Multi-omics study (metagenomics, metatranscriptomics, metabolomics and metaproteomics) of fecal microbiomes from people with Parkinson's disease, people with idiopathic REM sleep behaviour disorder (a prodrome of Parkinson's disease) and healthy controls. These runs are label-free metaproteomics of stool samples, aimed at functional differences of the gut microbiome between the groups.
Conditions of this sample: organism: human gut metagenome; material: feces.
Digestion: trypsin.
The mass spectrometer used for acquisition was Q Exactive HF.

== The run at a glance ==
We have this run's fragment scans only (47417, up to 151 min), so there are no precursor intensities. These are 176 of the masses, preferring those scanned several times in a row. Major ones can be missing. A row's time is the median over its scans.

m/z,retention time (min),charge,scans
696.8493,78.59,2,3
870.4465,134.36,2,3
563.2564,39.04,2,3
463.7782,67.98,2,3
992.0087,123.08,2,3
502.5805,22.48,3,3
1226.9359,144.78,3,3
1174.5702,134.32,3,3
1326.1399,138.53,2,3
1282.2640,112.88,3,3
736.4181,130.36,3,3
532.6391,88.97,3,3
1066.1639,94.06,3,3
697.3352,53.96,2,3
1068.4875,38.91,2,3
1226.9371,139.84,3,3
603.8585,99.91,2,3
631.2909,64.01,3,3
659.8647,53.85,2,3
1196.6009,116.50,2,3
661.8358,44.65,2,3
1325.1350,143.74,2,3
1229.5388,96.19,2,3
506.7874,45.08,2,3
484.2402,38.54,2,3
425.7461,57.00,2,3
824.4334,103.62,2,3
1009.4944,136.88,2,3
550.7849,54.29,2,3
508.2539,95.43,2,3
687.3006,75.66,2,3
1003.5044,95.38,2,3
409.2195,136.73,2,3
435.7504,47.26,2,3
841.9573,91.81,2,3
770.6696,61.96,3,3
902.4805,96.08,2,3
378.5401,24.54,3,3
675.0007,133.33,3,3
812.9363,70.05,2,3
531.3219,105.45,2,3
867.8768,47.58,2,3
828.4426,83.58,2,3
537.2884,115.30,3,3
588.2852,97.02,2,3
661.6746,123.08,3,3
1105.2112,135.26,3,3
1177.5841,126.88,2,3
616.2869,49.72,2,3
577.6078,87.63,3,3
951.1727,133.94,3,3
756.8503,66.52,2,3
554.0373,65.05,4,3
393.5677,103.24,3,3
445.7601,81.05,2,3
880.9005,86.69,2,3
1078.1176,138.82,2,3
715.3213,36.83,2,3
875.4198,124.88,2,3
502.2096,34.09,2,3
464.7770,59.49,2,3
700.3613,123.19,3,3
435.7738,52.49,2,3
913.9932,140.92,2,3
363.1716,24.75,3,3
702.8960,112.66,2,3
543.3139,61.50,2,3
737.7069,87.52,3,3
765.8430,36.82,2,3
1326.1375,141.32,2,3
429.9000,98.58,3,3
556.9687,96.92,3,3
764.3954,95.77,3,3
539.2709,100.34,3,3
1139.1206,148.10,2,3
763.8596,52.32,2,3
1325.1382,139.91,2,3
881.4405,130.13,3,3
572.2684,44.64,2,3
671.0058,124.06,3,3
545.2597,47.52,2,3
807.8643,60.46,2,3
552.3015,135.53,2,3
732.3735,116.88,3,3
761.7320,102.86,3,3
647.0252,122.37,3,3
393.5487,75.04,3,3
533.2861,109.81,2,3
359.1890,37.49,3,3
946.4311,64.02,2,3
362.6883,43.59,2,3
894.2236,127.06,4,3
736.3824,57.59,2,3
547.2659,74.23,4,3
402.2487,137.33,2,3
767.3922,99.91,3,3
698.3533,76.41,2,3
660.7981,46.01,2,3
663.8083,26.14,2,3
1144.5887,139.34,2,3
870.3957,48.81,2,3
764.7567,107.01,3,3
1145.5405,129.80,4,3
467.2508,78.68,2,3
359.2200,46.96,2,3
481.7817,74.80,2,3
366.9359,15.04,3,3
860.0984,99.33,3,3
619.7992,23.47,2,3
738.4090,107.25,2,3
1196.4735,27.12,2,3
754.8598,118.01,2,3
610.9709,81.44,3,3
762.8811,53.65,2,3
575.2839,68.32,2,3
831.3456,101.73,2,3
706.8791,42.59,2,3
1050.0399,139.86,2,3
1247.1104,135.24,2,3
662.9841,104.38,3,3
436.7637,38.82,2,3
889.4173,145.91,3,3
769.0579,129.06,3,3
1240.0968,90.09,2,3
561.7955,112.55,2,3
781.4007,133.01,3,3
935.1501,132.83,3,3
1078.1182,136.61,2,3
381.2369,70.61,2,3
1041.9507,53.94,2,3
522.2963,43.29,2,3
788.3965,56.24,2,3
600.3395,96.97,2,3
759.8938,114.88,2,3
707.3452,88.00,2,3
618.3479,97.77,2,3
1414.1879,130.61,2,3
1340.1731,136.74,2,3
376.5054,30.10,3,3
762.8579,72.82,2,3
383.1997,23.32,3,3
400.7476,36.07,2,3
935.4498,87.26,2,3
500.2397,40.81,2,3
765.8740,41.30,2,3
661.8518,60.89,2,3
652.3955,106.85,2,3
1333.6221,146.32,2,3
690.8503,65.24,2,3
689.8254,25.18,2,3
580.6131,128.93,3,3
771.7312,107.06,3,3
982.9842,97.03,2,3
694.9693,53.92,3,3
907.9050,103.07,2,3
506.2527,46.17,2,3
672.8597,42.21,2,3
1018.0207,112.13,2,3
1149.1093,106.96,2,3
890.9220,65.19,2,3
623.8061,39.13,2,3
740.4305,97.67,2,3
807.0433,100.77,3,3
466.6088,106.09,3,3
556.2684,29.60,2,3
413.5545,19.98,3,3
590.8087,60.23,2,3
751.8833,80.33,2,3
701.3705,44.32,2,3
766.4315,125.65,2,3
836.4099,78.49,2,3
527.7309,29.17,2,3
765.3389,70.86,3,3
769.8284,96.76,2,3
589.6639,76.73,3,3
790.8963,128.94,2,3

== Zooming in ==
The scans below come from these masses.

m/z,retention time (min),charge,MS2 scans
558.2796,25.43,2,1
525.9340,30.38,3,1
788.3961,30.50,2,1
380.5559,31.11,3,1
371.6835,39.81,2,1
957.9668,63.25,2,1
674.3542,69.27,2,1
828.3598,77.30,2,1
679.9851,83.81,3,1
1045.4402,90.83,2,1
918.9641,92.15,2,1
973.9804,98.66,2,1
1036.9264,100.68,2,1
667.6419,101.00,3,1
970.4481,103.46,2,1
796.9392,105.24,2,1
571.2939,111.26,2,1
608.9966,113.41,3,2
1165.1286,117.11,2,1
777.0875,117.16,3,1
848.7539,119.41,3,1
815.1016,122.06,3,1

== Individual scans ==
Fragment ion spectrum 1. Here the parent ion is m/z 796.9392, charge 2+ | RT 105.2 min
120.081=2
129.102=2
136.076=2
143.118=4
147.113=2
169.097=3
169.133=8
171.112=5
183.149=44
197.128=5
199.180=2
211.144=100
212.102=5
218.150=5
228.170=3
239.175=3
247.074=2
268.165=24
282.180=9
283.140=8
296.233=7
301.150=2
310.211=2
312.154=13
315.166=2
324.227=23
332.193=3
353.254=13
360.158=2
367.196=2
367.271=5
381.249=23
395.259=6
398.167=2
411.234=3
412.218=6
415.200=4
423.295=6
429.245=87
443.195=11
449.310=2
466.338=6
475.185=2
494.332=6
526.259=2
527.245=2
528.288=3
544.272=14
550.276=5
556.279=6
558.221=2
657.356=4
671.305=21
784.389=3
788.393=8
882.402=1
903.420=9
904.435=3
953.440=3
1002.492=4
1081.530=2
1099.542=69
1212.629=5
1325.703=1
Peak labels: y1-H2O = 129.102, a2 = 143.118, y1 = 147.113, internal AP = 169.097, internal PV-CO = 169.133, b2 = 171.112, internal PL-CO = 183.149, internal PV = 197.128, internal PL = 211.144, internal PN = 212.102, y2 = 218.150, internal DM = 247.074, b3 = 268.165, internal APL = 282.180, internal PNA = 283.140, internal IPV = 310.211, internal PVD = 312.154, y3-NH3 = 315.166, internal PLI = 324.227, y3 = 332.193, a4 = 353.254, internal DMI = 360.158, b4 = 381.249, internal DPNA = 398.167, y4-H2O = 411.234, y4-NH3 = 412.218, internal LIPV = 423.295, y4 = 429.245, internal PVDM = 443.195, a5 = 466.338, internal DMID = 475.185, b5 = 494.332, y5-H2O = 526.259, y5-NH3 = 527.245, y5 = 544.272, y10 2+ = 550.276, internal PVDMI = 556.279, y6 = 657.356, internal PVDMID = 671.305, y7 = 788.393, y8 = 903.420, y9 = 1002.492, y10-H2O = 1081.530, y10 = 1099.542, y11 = 1212.629, y12 = 1325.703
Ranking:
  VAPLIPVDMIDPNAK [0.99]

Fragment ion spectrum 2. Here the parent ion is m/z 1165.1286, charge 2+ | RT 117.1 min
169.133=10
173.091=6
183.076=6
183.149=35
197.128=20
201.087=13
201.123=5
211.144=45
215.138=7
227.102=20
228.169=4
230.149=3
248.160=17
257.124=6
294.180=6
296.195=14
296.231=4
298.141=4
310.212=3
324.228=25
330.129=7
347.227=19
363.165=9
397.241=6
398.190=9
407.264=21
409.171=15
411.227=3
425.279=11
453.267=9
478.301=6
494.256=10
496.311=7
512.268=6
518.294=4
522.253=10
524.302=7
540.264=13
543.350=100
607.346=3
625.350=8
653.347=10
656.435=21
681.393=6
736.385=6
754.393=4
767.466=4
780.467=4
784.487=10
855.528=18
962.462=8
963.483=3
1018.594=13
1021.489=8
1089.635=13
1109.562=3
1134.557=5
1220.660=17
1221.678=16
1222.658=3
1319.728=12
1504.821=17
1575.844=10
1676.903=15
Peak labels: internal PV-CO = 169.133, a2 = 173.091, b2-H2O = 183.076, internal PL-CO = 183.149, internal PV = 197.128, b2 = 201.087, internal VT = 201.123, internal PL = 211.144, internal LT = 215.138, internal EP = 227.102, y2-H2O = 230.149, y2 = 248.160, internal AGQ = 257.124, internal PVV = 296.195, internal AEP = 298.141, internal LPV = 310.212, internal PLL = 324.228, b3 = 330.129, y3 = 347.227, internal YAQ = 363.165, internal PVVT = 397.241, b4-H2O = 409.171, internal EPLL = 453.267, internal PLLTA = 496.311, a5 = 512.268, b5-H2O = 522.253, b5 = 540.264, y5 = 543.350, a6 = 625.350, b6 = 653.347, y6 = 656.435, b7-H2O = 736.385, b7 = 754.393, y7-NH3 = 767.466, y7 = 784.487, y8 = 855.528, y9 = 1018.594, y10 = 1089.635, b11 = 1109.562, y11 = 1220.660, y12 = 1319.728, y14 = 1504.821, y15 = 1575.844, y16 = 1676.903
Ranking:
  EAEPLLTAGQVMAYAQLPVVTK [0.99]

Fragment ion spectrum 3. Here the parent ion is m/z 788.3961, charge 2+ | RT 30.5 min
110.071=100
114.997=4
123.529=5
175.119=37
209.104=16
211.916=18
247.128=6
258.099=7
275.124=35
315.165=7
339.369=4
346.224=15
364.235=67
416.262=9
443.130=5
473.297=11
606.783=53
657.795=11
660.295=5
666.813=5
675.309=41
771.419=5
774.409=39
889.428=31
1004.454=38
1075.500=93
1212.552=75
Peak labels: imm H = 110.071, y1 = 175.119, internal HA = 209.104, internal HH-CO = 247.128, internal HH = 275.124, b3-H2O = 346.224, b3 = 364.235, y3 = 416.262, y11 2+ = 606.783, y12 2+ = 675.309, y7 = 774.409, y8 = 889.428, y9 = 1004.454, y10 = 1075.500, y11 = 1212.552
Ranking:
  ILHHADDTGAEIQR [0.99]

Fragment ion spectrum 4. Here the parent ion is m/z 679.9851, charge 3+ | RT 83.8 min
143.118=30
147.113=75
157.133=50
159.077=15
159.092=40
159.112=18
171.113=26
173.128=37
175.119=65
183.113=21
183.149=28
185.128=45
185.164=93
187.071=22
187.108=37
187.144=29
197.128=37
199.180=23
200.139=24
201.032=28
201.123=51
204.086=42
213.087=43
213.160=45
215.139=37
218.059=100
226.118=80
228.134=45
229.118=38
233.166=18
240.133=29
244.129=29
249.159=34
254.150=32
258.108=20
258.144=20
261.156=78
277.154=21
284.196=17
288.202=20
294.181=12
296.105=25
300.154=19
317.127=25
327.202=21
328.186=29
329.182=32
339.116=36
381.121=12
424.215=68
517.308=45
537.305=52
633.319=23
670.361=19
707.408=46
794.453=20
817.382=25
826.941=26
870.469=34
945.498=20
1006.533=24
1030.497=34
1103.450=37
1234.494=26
Peak labels: y1 = 147.113, a2 = 157.133, b2 = 185.128, internal ASV-H2O = 240.133, y2-NH3 = 244.129, b3-H2O = 254.150, internal ASV = 258.144, y2 = 261.156, internal GII = 284.196, internal ASVA = 329.182, internal C(cam)YG = 381.121, y3 = 424.215, y4 = 537.305, y6 = 707.408, y7 = 870.469, y8 = 1030.497
Ranking:
  IASVANC(cam)YEC(cam)YGIIYNK [0.99]

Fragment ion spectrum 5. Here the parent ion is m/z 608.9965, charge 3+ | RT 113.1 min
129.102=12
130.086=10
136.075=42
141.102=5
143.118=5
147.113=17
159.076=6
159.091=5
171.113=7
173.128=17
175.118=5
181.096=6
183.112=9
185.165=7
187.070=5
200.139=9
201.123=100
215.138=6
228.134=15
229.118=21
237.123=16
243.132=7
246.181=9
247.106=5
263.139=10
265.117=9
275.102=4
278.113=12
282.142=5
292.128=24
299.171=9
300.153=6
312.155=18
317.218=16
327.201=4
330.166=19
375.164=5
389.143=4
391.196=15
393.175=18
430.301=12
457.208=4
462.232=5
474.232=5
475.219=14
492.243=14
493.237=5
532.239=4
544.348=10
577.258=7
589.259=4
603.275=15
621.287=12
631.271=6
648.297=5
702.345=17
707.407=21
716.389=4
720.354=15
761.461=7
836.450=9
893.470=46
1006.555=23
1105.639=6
Peak labels: y1-H2O = 129.102, y1-NH3 = 130.086, imm Y = 136.075, internal LG-CO = 143.118, y1 = 147.113, internal GE-CO = 159.076, internal LG = 171.113, internal GE = 187.070, internal QV-CO = 200.139, a2 = 201.123, internal LT = 215.138, internal QV = 228.134, b2 = 229.118, internal TY-CO = 237.123, y2 = 246.181, internal TY-H2O = 247.106, internal TY = 265.117, internal YN = 278.113, internal LGE-H2O = 282.142, internal YQ = 292.128, internal NLA = 299.171, internal LGE = 300.153, b3-H2O = 312.155, y3 = 317.218, internal QVV = 327.201, b3 = 330.166, internal TYQ-H2O = 375.164, internal YQV = 391.196, internal TYQ = 393.175, y4 = 430.301, internal YNLA = 462.232, b4-H2O = 475.219, internal TYQV = 492.243, y5 = 544.348, b5-H2O = 603.275, b5 = 621.287, b6-H2O = 702.345, y6 = 707.407, b6 = 720.354, y7 = 836.450, y8 = 893.470, y9 = 1006.555
Ranking:
  DLTYQVVLGEYNLAVK [0.99]

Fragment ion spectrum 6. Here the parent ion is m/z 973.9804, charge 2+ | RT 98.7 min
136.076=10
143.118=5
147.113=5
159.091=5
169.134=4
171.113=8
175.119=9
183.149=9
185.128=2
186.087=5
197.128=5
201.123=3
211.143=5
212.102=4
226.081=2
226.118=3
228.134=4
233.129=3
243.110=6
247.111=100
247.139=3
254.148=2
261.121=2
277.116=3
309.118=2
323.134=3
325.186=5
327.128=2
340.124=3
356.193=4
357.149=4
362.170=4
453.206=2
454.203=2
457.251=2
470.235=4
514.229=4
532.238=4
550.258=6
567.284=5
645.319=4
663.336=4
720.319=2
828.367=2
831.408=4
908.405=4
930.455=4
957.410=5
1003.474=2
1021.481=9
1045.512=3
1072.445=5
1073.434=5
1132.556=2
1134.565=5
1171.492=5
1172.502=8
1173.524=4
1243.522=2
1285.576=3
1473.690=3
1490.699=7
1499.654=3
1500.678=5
Peak labels: imm Y = 136.076, internal LG-CO = 143.118, internal LG = 171.113, internal PL-CO = 183.149, internal GQ = 186.087, internal PL = 211.143, internal NP = 212.102, internal LGG = 228.134, internal PY-CO = 233.129, internal QN = 243.110, y2 = 247.111, internal PY = 261.121, internal NPL = 325.186, internal LGGQ = 356.193, internal GGQN = 357.149, internal PYT = 362.170, y4 = 457.251, internal PYTSTI = 663.336, b6 = 720.319, b8 = 908.405, b9-H2O = 1003.474, b9 = 1021.481, b10 = 1134.565, b14-NH3 = 1473.690, b14 = 1490.699
Ranking:
  DDKPYTSTILGGQNPLPM [0.85]

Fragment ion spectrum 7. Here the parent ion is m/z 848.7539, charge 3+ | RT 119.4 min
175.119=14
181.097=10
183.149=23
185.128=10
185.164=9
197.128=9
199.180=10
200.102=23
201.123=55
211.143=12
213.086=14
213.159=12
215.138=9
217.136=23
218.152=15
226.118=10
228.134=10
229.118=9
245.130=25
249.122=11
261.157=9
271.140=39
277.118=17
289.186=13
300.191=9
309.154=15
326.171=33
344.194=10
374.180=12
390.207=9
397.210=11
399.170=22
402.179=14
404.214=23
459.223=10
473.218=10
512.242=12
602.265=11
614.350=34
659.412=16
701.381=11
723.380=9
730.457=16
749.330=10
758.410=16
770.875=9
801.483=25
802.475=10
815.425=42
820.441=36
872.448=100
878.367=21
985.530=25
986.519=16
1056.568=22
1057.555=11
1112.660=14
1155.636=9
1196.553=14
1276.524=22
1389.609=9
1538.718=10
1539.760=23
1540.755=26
Peak labels: internal PI-CO = 183.149, internal AI = 185.128, internal IV-CO = 185.164, b3 = 200.102, y2-NH3 = 201.123, internal PI = 211.143, internal PD = 213.086, internal IV = 213.159, y2 = 218.152, internal IGG = 228.134, internal ID = 229.118, internal EF-CO = 249.122, b4 = 271.140, internal EF = 277.118, y3 = 289.186, internal PID = 326.171, internal PIDA = 397.210, b5 = 402.179, y4 = 404.214, b6 = 473.218, b7 = 602.265, y6 = 614.350, y7 = 701.381, b8 = 749.330, y8 = 758.410, y9 = 815.425, y10 = 872.448, b9 = 878.367, y11 = 985.530, y12 = 1056.568, y13 = 1155.636, b12 = 1276.524, b13 = 1389.609
Ranking:
  GAAAMAEFEPDWIVAIGGGSPIDAAK [0.99]

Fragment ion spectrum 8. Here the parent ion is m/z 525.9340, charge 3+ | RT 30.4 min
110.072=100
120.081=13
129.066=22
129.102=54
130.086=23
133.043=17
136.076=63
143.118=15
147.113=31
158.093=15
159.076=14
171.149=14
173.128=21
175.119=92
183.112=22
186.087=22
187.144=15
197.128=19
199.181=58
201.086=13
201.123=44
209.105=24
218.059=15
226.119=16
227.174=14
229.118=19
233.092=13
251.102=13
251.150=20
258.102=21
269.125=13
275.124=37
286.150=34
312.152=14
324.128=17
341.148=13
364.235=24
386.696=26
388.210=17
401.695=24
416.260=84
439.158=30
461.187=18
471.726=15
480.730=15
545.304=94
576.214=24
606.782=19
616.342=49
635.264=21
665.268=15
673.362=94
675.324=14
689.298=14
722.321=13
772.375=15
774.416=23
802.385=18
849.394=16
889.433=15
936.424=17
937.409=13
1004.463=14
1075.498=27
The same neutral mass as scan 3, in a different charge state and at about the same time. The peaks in common include scan 3's b3, y1, y3, y7, y8, y9, y10 and y11 2+.
Peak labels: imm H = 110.072, internal GA = 129.066, y1-NH3 = 158.093, internal TG = 159.076, y1 = 175.119, a2 = 199.181, internal AE = 201.086, internal HA = 209.105, b2 = 227.174, b4 2+ = 251.150, internal HH = 275.124, y2-NH3 = 286.150, internal HAD = 324.128, b3 = 364.235, internal LHH = 388.210, b7 2+ = 401.695, y3 = 416.260, internal HADD = 439.158, internal HHAD = 461.187, b9-H2O 2+ = 471.726, b9 2+ = 480.730, y4 = 545.304, y11 2+ = 606.782, y5 = 616.342, y6 = 673.362, y7 = 774.416, b7 = 802.385, y8 = 889.433, y9 = 1004.463, y10 = 1075.498
Ranking:
  ILHHADDTGAEIQR [0.99]

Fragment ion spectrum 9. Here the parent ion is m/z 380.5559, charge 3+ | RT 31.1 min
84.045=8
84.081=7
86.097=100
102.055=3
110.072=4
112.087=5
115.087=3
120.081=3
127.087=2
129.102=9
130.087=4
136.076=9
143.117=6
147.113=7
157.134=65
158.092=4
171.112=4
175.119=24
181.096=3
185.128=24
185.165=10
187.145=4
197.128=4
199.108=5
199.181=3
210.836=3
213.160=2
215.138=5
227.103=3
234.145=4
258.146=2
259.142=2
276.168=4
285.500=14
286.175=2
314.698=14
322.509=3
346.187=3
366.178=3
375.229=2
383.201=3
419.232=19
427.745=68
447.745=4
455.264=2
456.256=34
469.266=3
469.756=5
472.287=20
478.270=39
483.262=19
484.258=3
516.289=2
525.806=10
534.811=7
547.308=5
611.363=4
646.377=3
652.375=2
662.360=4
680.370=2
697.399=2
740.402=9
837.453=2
Peak labels: imm E-H2O = 84.045, imm L/I = 86.097, imm E = 102.055, imm R-NH3 = 112.087, a2 = 157.134, y1-NH3 = 158.092, internal TP-CO = 171.112, y1 = 175.119, internal TP-H2O = 181.096, b2 = 185.128, internal LT-CO = 187.145, internal PV = 197.128, internal TP = 199.108, internal LT = 215.138, internal PE = 227.103, y2-NH3 = 259.142, y2 = 276.168, y7 3+ = 285.500, b3 = 286.175, y5 2+ = 314.698, internal PER = 383.201, y7-NH3 2+ = 419.232, y7 2+ = 427.745, y4-NH3 = 455.264, y8-H2O 2+ = 469.266, y8-NH3 2+ = 469.756, y4 = 472.287, y8 2+ = 478.270, y9-H2O 2+ = 525.806, y9 2+ = 534.811, y5-NH3 = 611.363, internal PERPVT = 680.370, y6-NH3 = 740.402, y7-NH3 = 837.453
Ranking:
  ALTPERPVTR [0.99]

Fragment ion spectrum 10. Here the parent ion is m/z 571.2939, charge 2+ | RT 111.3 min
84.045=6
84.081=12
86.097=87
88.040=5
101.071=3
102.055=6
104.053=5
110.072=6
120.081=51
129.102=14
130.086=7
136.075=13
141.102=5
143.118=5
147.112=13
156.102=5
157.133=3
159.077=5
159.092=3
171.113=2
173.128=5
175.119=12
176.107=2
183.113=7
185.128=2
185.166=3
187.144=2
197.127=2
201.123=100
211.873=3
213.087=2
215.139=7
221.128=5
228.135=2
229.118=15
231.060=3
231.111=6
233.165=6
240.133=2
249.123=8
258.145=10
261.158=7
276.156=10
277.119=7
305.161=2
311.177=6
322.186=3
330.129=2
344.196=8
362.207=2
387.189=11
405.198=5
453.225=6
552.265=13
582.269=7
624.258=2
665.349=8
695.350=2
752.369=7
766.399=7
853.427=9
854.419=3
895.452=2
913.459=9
Peak labels: imm E-H2O = 84.045, imm K-NH3 = 84.081, imm L/I = 86.097, a1 = 88.040, imm E = 102.055, imm F = 120.081, y1-H2O = 129.102, y1-NH3 = 130.086, y1 = 147.112, internal TL-CO = 187.144, internal TL-H2O = 197.127, a2 = 201.123, internal TL = 215.139, internal FT-CO = 221.128, b2 = 229.118, internal FT-H2O = 231.111, internal IF-CO = 233.165, internal FT = 249.123, y2-H2O = 258.145, internal IF = 261.158, y2 = 276.156, internal FE = 277.119, internal IFT-H2O = 344.196, internal IFT = 362.207, y3-H2O = 387.189, y3 = 405.198, y4 = 552.265, y5 = 665.349, y6 = 766.399, y7-H2O = 895.452, y7 = 913.459
Ranking:
  DIFTLFEEK [0.99]

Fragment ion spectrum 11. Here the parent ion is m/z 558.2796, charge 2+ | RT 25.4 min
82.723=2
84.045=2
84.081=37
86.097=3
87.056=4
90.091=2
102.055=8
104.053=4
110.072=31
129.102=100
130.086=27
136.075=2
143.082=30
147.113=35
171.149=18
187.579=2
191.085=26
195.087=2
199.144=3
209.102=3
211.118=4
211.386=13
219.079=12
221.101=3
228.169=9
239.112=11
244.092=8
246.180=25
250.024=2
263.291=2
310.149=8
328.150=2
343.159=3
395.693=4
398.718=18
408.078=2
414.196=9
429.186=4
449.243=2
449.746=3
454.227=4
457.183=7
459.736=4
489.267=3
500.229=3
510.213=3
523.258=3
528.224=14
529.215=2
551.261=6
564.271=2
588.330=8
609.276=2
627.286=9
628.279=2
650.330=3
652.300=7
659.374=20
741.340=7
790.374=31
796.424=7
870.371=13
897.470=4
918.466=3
Peak labels: imm E-H2O = 84.045, imm K-NH3 = 84.081, imm N = 87.056, imm E = 102.055, imm M = 104.053, imm H = 110.072, y1-H2O = 129.102, y1-NH3 = 130.086, y1 = 147.113, a2 = 191.085, internal HA = 209.102, internal TH-CO = 211.118, b2 = 219.079, internal TH-H2O = 221.101, y2-H2O = 228.169, internal TH = 239.112, internal NE = 244.092, y2 = 246.180, internal THA = 310.149, internal VNE = 343.159, y7 2+ = 398.718, internal AVNE = 414.196, a4 = 429.186, y8 2+ = 449.243, b4 = 457.183, y4 = 489.267, a5 = 500.229, b5-H2O = 510.213, b5 = 528.224, y5 = 588.330, b6-H2O = 609.276, b6 = 627.286, y6 = 659.374, b7 = 741.340, y7 = 796.424, b8 = 870.371, y8 = 897.470
Ranking:
  SMTHAVNEVK [0.99]

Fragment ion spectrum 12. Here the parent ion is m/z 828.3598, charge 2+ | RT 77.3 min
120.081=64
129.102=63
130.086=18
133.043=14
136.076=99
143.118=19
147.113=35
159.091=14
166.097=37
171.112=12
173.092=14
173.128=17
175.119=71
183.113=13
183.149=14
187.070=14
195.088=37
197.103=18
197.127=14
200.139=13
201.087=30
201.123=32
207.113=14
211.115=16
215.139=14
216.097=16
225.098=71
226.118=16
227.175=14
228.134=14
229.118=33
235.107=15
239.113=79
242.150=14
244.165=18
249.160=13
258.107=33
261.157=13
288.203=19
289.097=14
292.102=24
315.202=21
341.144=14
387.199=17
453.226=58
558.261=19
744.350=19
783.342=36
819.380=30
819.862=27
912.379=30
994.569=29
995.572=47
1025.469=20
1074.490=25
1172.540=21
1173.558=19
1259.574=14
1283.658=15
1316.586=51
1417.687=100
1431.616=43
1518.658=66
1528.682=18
Peak labels: imm F = 120.081, y1 = 175.119, a2 = 197.103, b2 = 225.098, y3 = 453.226, y6 = 783.342, y7 = 912.379, y8 = 1025.469, y9 = 1172.540, y10 = 1259.574, y11 = 1316.586, y12 = 1431.616, y13 = 1518.658
Ranking:
  HSDGSFLESQDMFR [0.99]

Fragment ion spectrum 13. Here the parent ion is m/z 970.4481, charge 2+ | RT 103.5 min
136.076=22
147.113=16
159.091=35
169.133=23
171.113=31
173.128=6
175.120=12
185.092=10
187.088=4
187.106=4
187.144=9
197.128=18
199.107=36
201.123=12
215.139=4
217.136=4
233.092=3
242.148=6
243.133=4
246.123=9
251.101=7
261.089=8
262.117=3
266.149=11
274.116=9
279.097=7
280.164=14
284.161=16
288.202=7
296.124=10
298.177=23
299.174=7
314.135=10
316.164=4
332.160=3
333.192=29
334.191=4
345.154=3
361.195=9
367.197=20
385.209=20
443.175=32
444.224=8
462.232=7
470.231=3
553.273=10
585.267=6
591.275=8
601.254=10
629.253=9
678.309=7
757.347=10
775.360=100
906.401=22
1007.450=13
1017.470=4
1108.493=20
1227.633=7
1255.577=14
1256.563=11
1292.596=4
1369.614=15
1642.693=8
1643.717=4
Peak labels: no assignments
Ranking: not identified

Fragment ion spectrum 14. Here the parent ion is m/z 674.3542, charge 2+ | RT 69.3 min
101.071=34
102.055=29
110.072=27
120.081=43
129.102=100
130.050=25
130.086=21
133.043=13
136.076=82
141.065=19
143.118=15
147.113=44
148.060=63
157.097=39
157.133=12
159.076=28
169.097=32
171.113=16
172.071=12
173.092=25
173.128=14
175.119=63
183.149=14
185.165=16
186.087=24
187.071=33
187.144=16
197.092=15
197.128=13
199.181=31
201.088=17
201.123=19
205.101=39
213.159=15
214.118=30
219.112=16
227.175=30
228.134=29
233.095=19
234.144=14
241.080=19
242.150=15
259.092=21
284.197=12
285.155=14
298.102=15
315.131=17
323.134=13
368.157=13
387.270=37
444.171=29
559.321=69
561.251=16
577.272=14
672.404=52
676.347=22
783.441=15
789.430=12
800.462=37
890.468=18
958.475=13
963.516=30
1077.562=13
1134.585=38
Peak labels: imm Q = 101.071, imm Y = 136.076, y1 = 175.119, b2-NH3 = 197.092, b2 = 214.118, b4-NH3 = 368.157, y3 = 387.270, y5 = 559.321, y6 = 672.404, y7-NH3 = 783.441, y7 = 800.462, y8 = 963.516, y9 = 1077.562, y10 = 1134.585
Ranking:
  VNGNYQLGDIVR [0.99]

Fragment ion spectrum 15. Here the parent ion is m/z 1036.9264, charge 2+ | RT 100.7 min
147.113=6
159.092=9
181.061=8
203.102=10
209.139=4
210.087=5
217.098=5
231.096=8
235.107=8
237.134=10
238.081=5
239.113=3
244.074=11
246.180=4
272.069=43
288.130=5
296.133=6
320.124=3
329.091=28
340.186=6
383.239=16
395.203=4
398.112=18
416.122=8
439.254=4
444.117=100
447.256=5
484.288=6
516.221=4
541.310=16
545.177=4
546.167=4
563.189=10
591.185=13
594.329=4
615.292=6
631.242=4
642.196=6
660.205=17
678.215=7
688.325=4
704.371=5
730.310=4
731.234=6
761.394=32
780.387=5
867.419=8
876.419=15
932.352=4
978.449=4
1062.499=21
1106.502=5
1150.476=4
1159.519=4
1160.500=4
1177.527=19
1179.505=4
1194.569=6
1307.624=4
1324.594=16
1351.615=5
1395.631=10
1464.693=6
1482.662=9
Peak labels: y1 = 147.113, imm W = 159.092, internal HV-CO = 209.139, internal FS-H2O = 217.098, internal FS = 235.107, internal HV = 237.134, internal TH = 239.113, a2 = 244.074, y2 = 246.180, b2 = 272.069, internal GTH = 296.133, internal GDF = 320.124, b3 = 329.091, y3 = 383.239, internal GTHV = 395.203, a4 = 416.122, b4 = 444.117, y4 = 484.288, y5 = 541.310, a5 = 563.189, b5 = 591.185, b6-H2O = 660.205, b6 = 678.215, y6 = 704.371, y7 = 761.394, y8 = 876.419, y9 = 1062.499, y10-H2O = 1159.519, y10-NH3 = 1160.500, y10 = 1177.527, y11 = 1324.594, y12 = 1395.631, y13 = 1482.662
Ranking:
  (pyro)-QC(cam)GDFSAFDWDGYGTHVK [0.99]

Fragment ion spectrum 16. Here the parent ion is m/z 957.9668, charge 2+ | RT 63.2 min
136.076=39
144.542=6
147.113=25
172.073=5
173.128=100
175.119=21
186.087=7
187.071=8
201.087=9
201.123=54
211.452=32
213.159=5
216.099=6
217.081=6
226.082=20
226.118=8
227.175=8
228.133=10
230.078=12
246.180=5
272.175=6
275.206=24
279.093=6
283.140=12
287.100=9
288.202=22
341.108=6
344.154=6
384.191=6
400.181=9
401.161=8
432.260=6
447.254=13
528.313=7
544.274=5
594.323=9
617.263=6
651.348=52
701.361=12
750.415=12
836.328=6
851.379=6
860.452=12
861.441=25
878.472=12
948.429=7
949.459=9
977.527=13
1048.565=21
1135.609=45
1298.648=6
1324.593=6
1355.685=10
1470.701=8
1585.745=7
Peak labels: imm Y = 136.076, y1 = 147.113, a2 = 173.128, b2 = 201.123, internal VQ = 228.133, internal ND = 230.078, y2 = 275.206, internal NDG = 287.100, y4 = 447.254, y5 = 594.323, y6 = 651.348, y7 = 750.415, y8-H2O = 860.452, y8-NH3 = 861.441, y8 = 878.472, y9 = 977.527, y10 = 1048.565, y11 = 1135.609, y13 = 1355.685, y14 = 1470.701
Ranking:
  TVENDGYSAVQVGFGDKK with an M+1 precursor [0.98]

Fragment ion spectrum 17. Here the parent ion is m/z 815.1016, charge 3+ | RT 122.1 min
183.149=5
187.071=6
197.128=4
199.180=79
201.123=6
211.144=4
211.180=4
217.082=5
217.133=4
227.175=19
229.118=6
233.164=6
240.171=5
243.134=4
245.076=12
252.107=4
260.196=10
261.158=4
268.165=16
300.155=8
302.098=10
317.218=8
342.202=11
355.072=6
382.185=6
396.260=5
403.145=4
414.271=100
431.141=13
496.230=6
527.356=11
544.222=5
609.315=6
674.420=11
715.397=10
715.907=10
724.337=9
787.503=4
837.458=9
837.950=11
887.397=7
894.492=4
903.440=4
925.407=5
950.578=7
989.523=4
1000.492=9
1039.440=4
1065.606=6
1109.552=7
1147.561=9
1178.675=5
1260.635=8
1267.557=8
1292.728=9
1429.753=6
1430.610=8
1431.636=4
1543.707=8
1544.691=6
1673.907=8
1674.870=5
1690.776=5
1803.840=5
Peak labels: internal LP-CO = 183.149, internal EG = 187.071, a2 = 199.180, internal ID-CO = 201.123, internal LP = 211.144, internal DE-CO = 217.082, b2 = 227.175, internal ID = 229.118, internal IF-CO = 233.164, internal EL = 243.134, internal DE = 245.076, internal HN = 252.107, y2 = 260.196, internal IF = 261.158, internal LPG = 268.165, internal GEL = 300.155, internal DEG = 302.098, y3 = 317.218, b3 = 342.202, internal PFH = 382.185, y4-H2O = 396.260, y4 = 414.271, internal DEGE = 431.141, internal PFHN = 496.230, y5 = 527.356, internal PFHNL = 609.315, y6 = 674.420, y12 2+ = 715.397, internal PFHNLD = 724.337, y7 = 787.503, y14 2+ = 837.458, y8 = 950.578, y9 = 1065.606, y10 = 1178.675, y11 = 1292.728, y14 = 1673.907
Ranking:
  IIDEGELPFHNLDYIFLPGIK [0.99]

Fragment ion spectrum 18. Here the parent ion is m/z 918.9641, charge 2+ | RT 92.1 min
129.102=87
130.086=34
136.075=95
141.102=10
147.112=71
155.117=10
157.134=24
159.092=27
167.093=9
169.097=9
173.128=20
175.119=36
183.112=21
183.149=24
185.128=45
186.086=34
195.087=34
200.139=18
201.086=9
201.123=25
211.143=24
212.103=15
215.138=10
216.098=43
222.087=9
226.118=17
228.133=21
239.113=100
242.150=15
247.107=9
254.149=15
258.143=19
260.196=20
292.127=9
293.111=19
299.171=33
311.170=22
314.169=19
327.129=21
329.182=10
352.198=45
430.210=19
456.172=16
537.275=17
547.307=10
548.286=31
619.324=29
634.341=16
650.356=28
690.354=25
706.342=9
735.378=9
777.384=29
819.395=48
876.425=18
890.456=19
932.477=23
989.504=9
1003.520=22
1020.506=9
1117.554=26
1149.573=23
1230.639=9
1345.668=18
Peak labels: y1-H2O = 129.102, y1-NH3 = 130.086, imm Y = 136.075, y1 = 147.112, a2 = 173.128, b2-H2O = 183.112, b2 = 201.123, y2 = 260.196, internal LNA = 299.171, b3-H2O = 311.170, internal AIE = 314.169, b3 = 329.182, y4 = 548.286, y5 = 619.324, y6 = 690.354, y7 = 819.395, y8 = 932.477, y9 = 1003.520, y10 = 1117.554, y11 = 1230.639, y12 = 1345.668
Ranking:
  ISQYDLNAIEAAC(cam)QLK [0.99]

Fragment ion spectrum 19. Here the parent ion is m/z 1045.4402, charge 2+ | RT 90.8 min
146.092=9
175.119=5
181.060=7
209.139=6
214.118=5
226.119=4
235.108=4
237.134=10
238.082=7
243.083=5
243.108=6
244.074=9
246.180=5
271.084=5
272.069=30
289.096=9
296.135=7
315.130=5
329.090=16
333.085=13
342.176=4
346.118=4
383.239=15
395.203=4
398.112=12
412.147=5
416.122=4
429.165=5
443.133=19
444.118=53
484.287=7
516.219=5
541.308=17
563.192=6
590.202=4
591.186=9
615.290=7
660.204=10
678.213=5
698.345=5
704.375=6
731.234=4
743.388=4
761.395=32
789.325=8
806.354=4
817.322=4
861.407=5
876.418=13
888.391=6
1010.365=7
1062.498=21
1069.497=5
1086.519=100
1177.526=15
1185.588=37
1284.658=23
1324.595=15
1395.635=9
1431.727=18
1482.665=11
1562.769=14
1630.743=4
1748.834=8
Compared with scan 15, the neutral mass is about 17.03 Da heavier. The peaks in common include that scan's y6, y7, y8, y9, y10, y11, y12 and y13. Moved by the same mass: scan 15's b2 to 289.096, b3 to 346.118.
Peak labels: internal HV-CO = 209.139, internal FS = 235.108, internal HV = 237.134, y2 = 246.180, b2-H2O = 271.084, b2-NH3 = 272.069, b2 = 289.096, internal GTH = 296.135, b3-NH3 = 329.090, internal C(cam)GD = 333.085, b3 = 346.118, y3 = 383.239, internal GTHV = 395.203, b4-H2O = 443.133, b4-NH3 = 444.118, y4 = 484.287, y5 = 541.308, b5-H2O = 590.202, b5-NH3 = 591.186, b6-NH3 = 678.213, y6 = 704.375, y7-H2O = 743.388, y7 = 761.395, y8 = 876.418, b9-H2O = 1010.365, y9 = 1062.498, y10 = 1177.526, y11 = 1324.595, y12 = 1395.635, y13 = 1482.665
Ranking:
  QC(cam)GDFSAFDWDGYGTHVK [0.99]

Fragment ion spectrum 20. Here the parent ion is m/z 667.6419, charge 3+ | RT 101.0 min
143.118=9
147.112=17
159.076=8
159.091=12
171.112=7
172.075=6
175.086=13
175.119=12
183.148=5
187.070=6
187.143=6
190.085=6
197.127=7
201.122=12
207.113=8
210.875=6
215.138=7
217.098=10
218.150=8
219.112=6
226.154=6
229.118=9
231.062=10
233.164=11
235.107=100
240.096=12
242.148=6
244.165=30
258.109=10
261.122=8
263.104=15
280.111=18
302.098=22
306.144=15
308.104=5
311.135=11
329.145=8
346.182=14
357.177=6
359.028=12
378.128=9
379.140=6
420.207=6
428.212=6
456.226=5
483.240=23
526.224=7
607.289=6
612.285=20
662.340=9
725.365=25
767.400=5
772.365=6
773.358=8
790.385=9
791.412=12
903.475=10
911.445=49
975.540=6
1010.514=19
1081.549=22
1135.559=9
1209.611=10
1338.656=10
Peak labels: internal AV-CO = 143.118, internal DA-CO = 159.076, imm W = 159.091, internal AV = 171.112, y1 = 175.119, internal DA = 187.070, internal VE-CO = 201.122, internal VE = 229.118, internal DD = 231.062, a2 = 235.107, internal EQ-H2O = 240.096, internal EQ = 258.109, b2 = 263.104, internal DDA = 302.098, internal EQA-H2O = 311.135, internal EQA = 329.145, y3 = 346.182, internal VEQ = 357.177, b3 = 378.128, internal AVEQ = 428.212, y7 2+ = 456.226, y4 = 483.240, y5 = 612.285, y6 = 725.365, y7 = 911.445, y8 = 1010.514, y9 = 1081.549, y10 = 1209.611, y11 = 1338.656
Ranking:
  DFDDAVEQAVWLEHGNR [0.99]

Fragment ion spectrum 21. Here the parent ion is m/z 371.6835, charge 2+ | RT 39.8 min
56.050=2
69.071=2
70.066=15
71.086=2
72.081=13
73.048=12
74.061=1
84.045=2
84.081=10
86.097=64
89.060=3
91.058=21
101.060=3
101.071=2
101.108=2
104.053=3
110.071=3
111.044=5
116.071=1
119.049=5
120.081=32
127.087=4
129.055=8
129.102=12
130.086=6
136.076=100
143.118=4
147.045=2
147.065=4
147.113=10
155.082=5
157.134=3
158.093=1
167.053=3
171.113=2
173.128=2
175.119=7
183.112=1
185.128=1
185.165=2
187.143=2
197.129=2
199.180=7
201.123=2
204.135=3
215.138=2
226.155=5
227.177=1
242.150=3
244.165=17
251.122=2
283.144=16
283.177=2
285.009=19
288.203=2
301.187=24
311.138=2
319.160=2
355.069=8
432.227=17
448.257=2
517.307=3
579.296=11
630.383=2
Peak labels: no assignments
Ranking: unassigned

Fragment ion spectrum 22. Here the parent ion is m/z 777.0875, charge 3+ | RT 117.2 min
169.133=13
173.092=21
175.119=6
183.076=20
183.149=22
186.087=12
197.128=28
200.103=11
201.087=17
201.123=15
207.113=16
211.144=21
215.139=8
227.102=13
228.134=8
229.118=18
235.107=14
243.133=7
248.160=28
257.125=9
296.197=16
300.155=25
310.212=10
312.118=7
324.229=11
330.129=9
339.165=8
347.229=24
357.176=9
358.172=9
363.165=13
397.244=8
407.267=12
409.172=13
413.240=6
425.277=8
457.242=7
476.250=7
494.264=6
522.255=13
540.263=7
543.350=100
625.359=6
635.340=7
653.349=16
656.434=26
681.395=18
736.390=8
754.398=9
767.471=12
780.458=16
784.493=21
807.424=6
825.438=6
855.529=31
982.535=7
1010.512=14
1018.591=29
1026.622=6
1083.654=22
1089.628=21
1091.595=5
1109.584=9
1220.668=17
Same neutral mass as scan 2, at another charge and at about the same time. Recurring here: that scan's y3, y5, y6, y7, y8, y9, y10 and y11.
Peak labels: internal PV-CO = 169.133, a2 = 173.092, b2-H2O = 183.076, internal PL-CO = 183.149, internal GQ = 186.087, internal PV = 197.128, internal AQ = 200.103, b2 = 201.087, internal VT = 201.123, internal AY-CO = 207.113, internal PL = 211.144, y4-NH3 2+ = 215.139, internal EP = 227.102, internal QV = 228.134, internal AY = 235.107, y2 = 248.160, internal AGQ = 257.125, internal PVV = 296.197, internal LPV = 310.212, b3-H2O = 312.118, internal PLL = 324.229, b3 = 330.129, y3 = 347.229, internal TAGQ = 358.172, internal YAQ = 363.165, internal PVVT = 397.244, b4-H2O = 409.172, internal PLLT = 425.277, internal YAQL = 476.250, b5-H2O = 522.255, b5 = 540.263, y5 = 543.350, a6 = 625.359, b6-H2O = 635.340, b6 = 653.349, y6 = 656.434, b7-H2O = 736.390, b7 = 754.398, y7-NH3 = 767.471, y7 = 784.493, b8-H2O = 807.424, b8 = 825.438, y8 = 855.529, b10 = 1010.512, y9 = 1018.591, y10 = 1089.628, y21-H2O 2+ = 1091.595, b11 = 1109.584, y11 = 1220.668
Ranking:
  EAEPLLTAGQVMAYAQLPVVTK [0.99]

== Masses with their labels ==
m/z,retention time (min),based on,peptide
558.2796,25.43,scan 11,SMTHAVNEVK
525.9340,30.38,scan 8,ILHHADDTGAEIQR
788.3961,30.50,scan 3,ILHHADDTGAEIQR
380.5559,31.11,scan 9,ALTPERPVTR
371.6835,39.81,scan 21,no label
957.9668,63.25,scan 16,TVENDGYSAVQVGFGDKK with an M+1 precursor
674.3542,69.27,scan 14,VNGNYQLGDIVR
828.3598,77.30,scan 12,HSDGSFLESQDMFR
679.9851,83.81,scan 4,IASVANC(cam)YEC(cam)YGIIYNK
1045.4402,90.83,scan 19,QC(cam)GDFSAFDWDGYGTHVK
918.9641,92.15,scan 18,ISQYDLNAIEAAC(cam)QLK
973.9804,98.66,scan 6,DDKPYTSTILGGQNPLPM
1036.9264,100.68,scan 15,(pyro)-QC(cam)GDFSAFDWDGYGTHVK
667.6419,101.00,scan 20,DFDDAVEQAVWLEHGNR
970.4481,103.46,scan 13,no label
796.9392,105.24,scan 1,VAPLIPVDMIDPNAK
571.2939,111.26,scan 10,DIFTLFEEK
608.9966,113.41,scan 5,DLTYQVVLGEYNLAVK
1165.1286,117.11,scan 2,EAEPLLTAGQVMAYAQLPVVTK
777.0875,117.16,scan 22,EAEPLLTAGQVMAYAQLPVVTK
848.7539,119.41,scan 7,GAAAMAEFEPDWIVAIGGGSPIDAAK
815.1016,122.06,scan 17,IIDEGELPFHNLDYIFLPGIK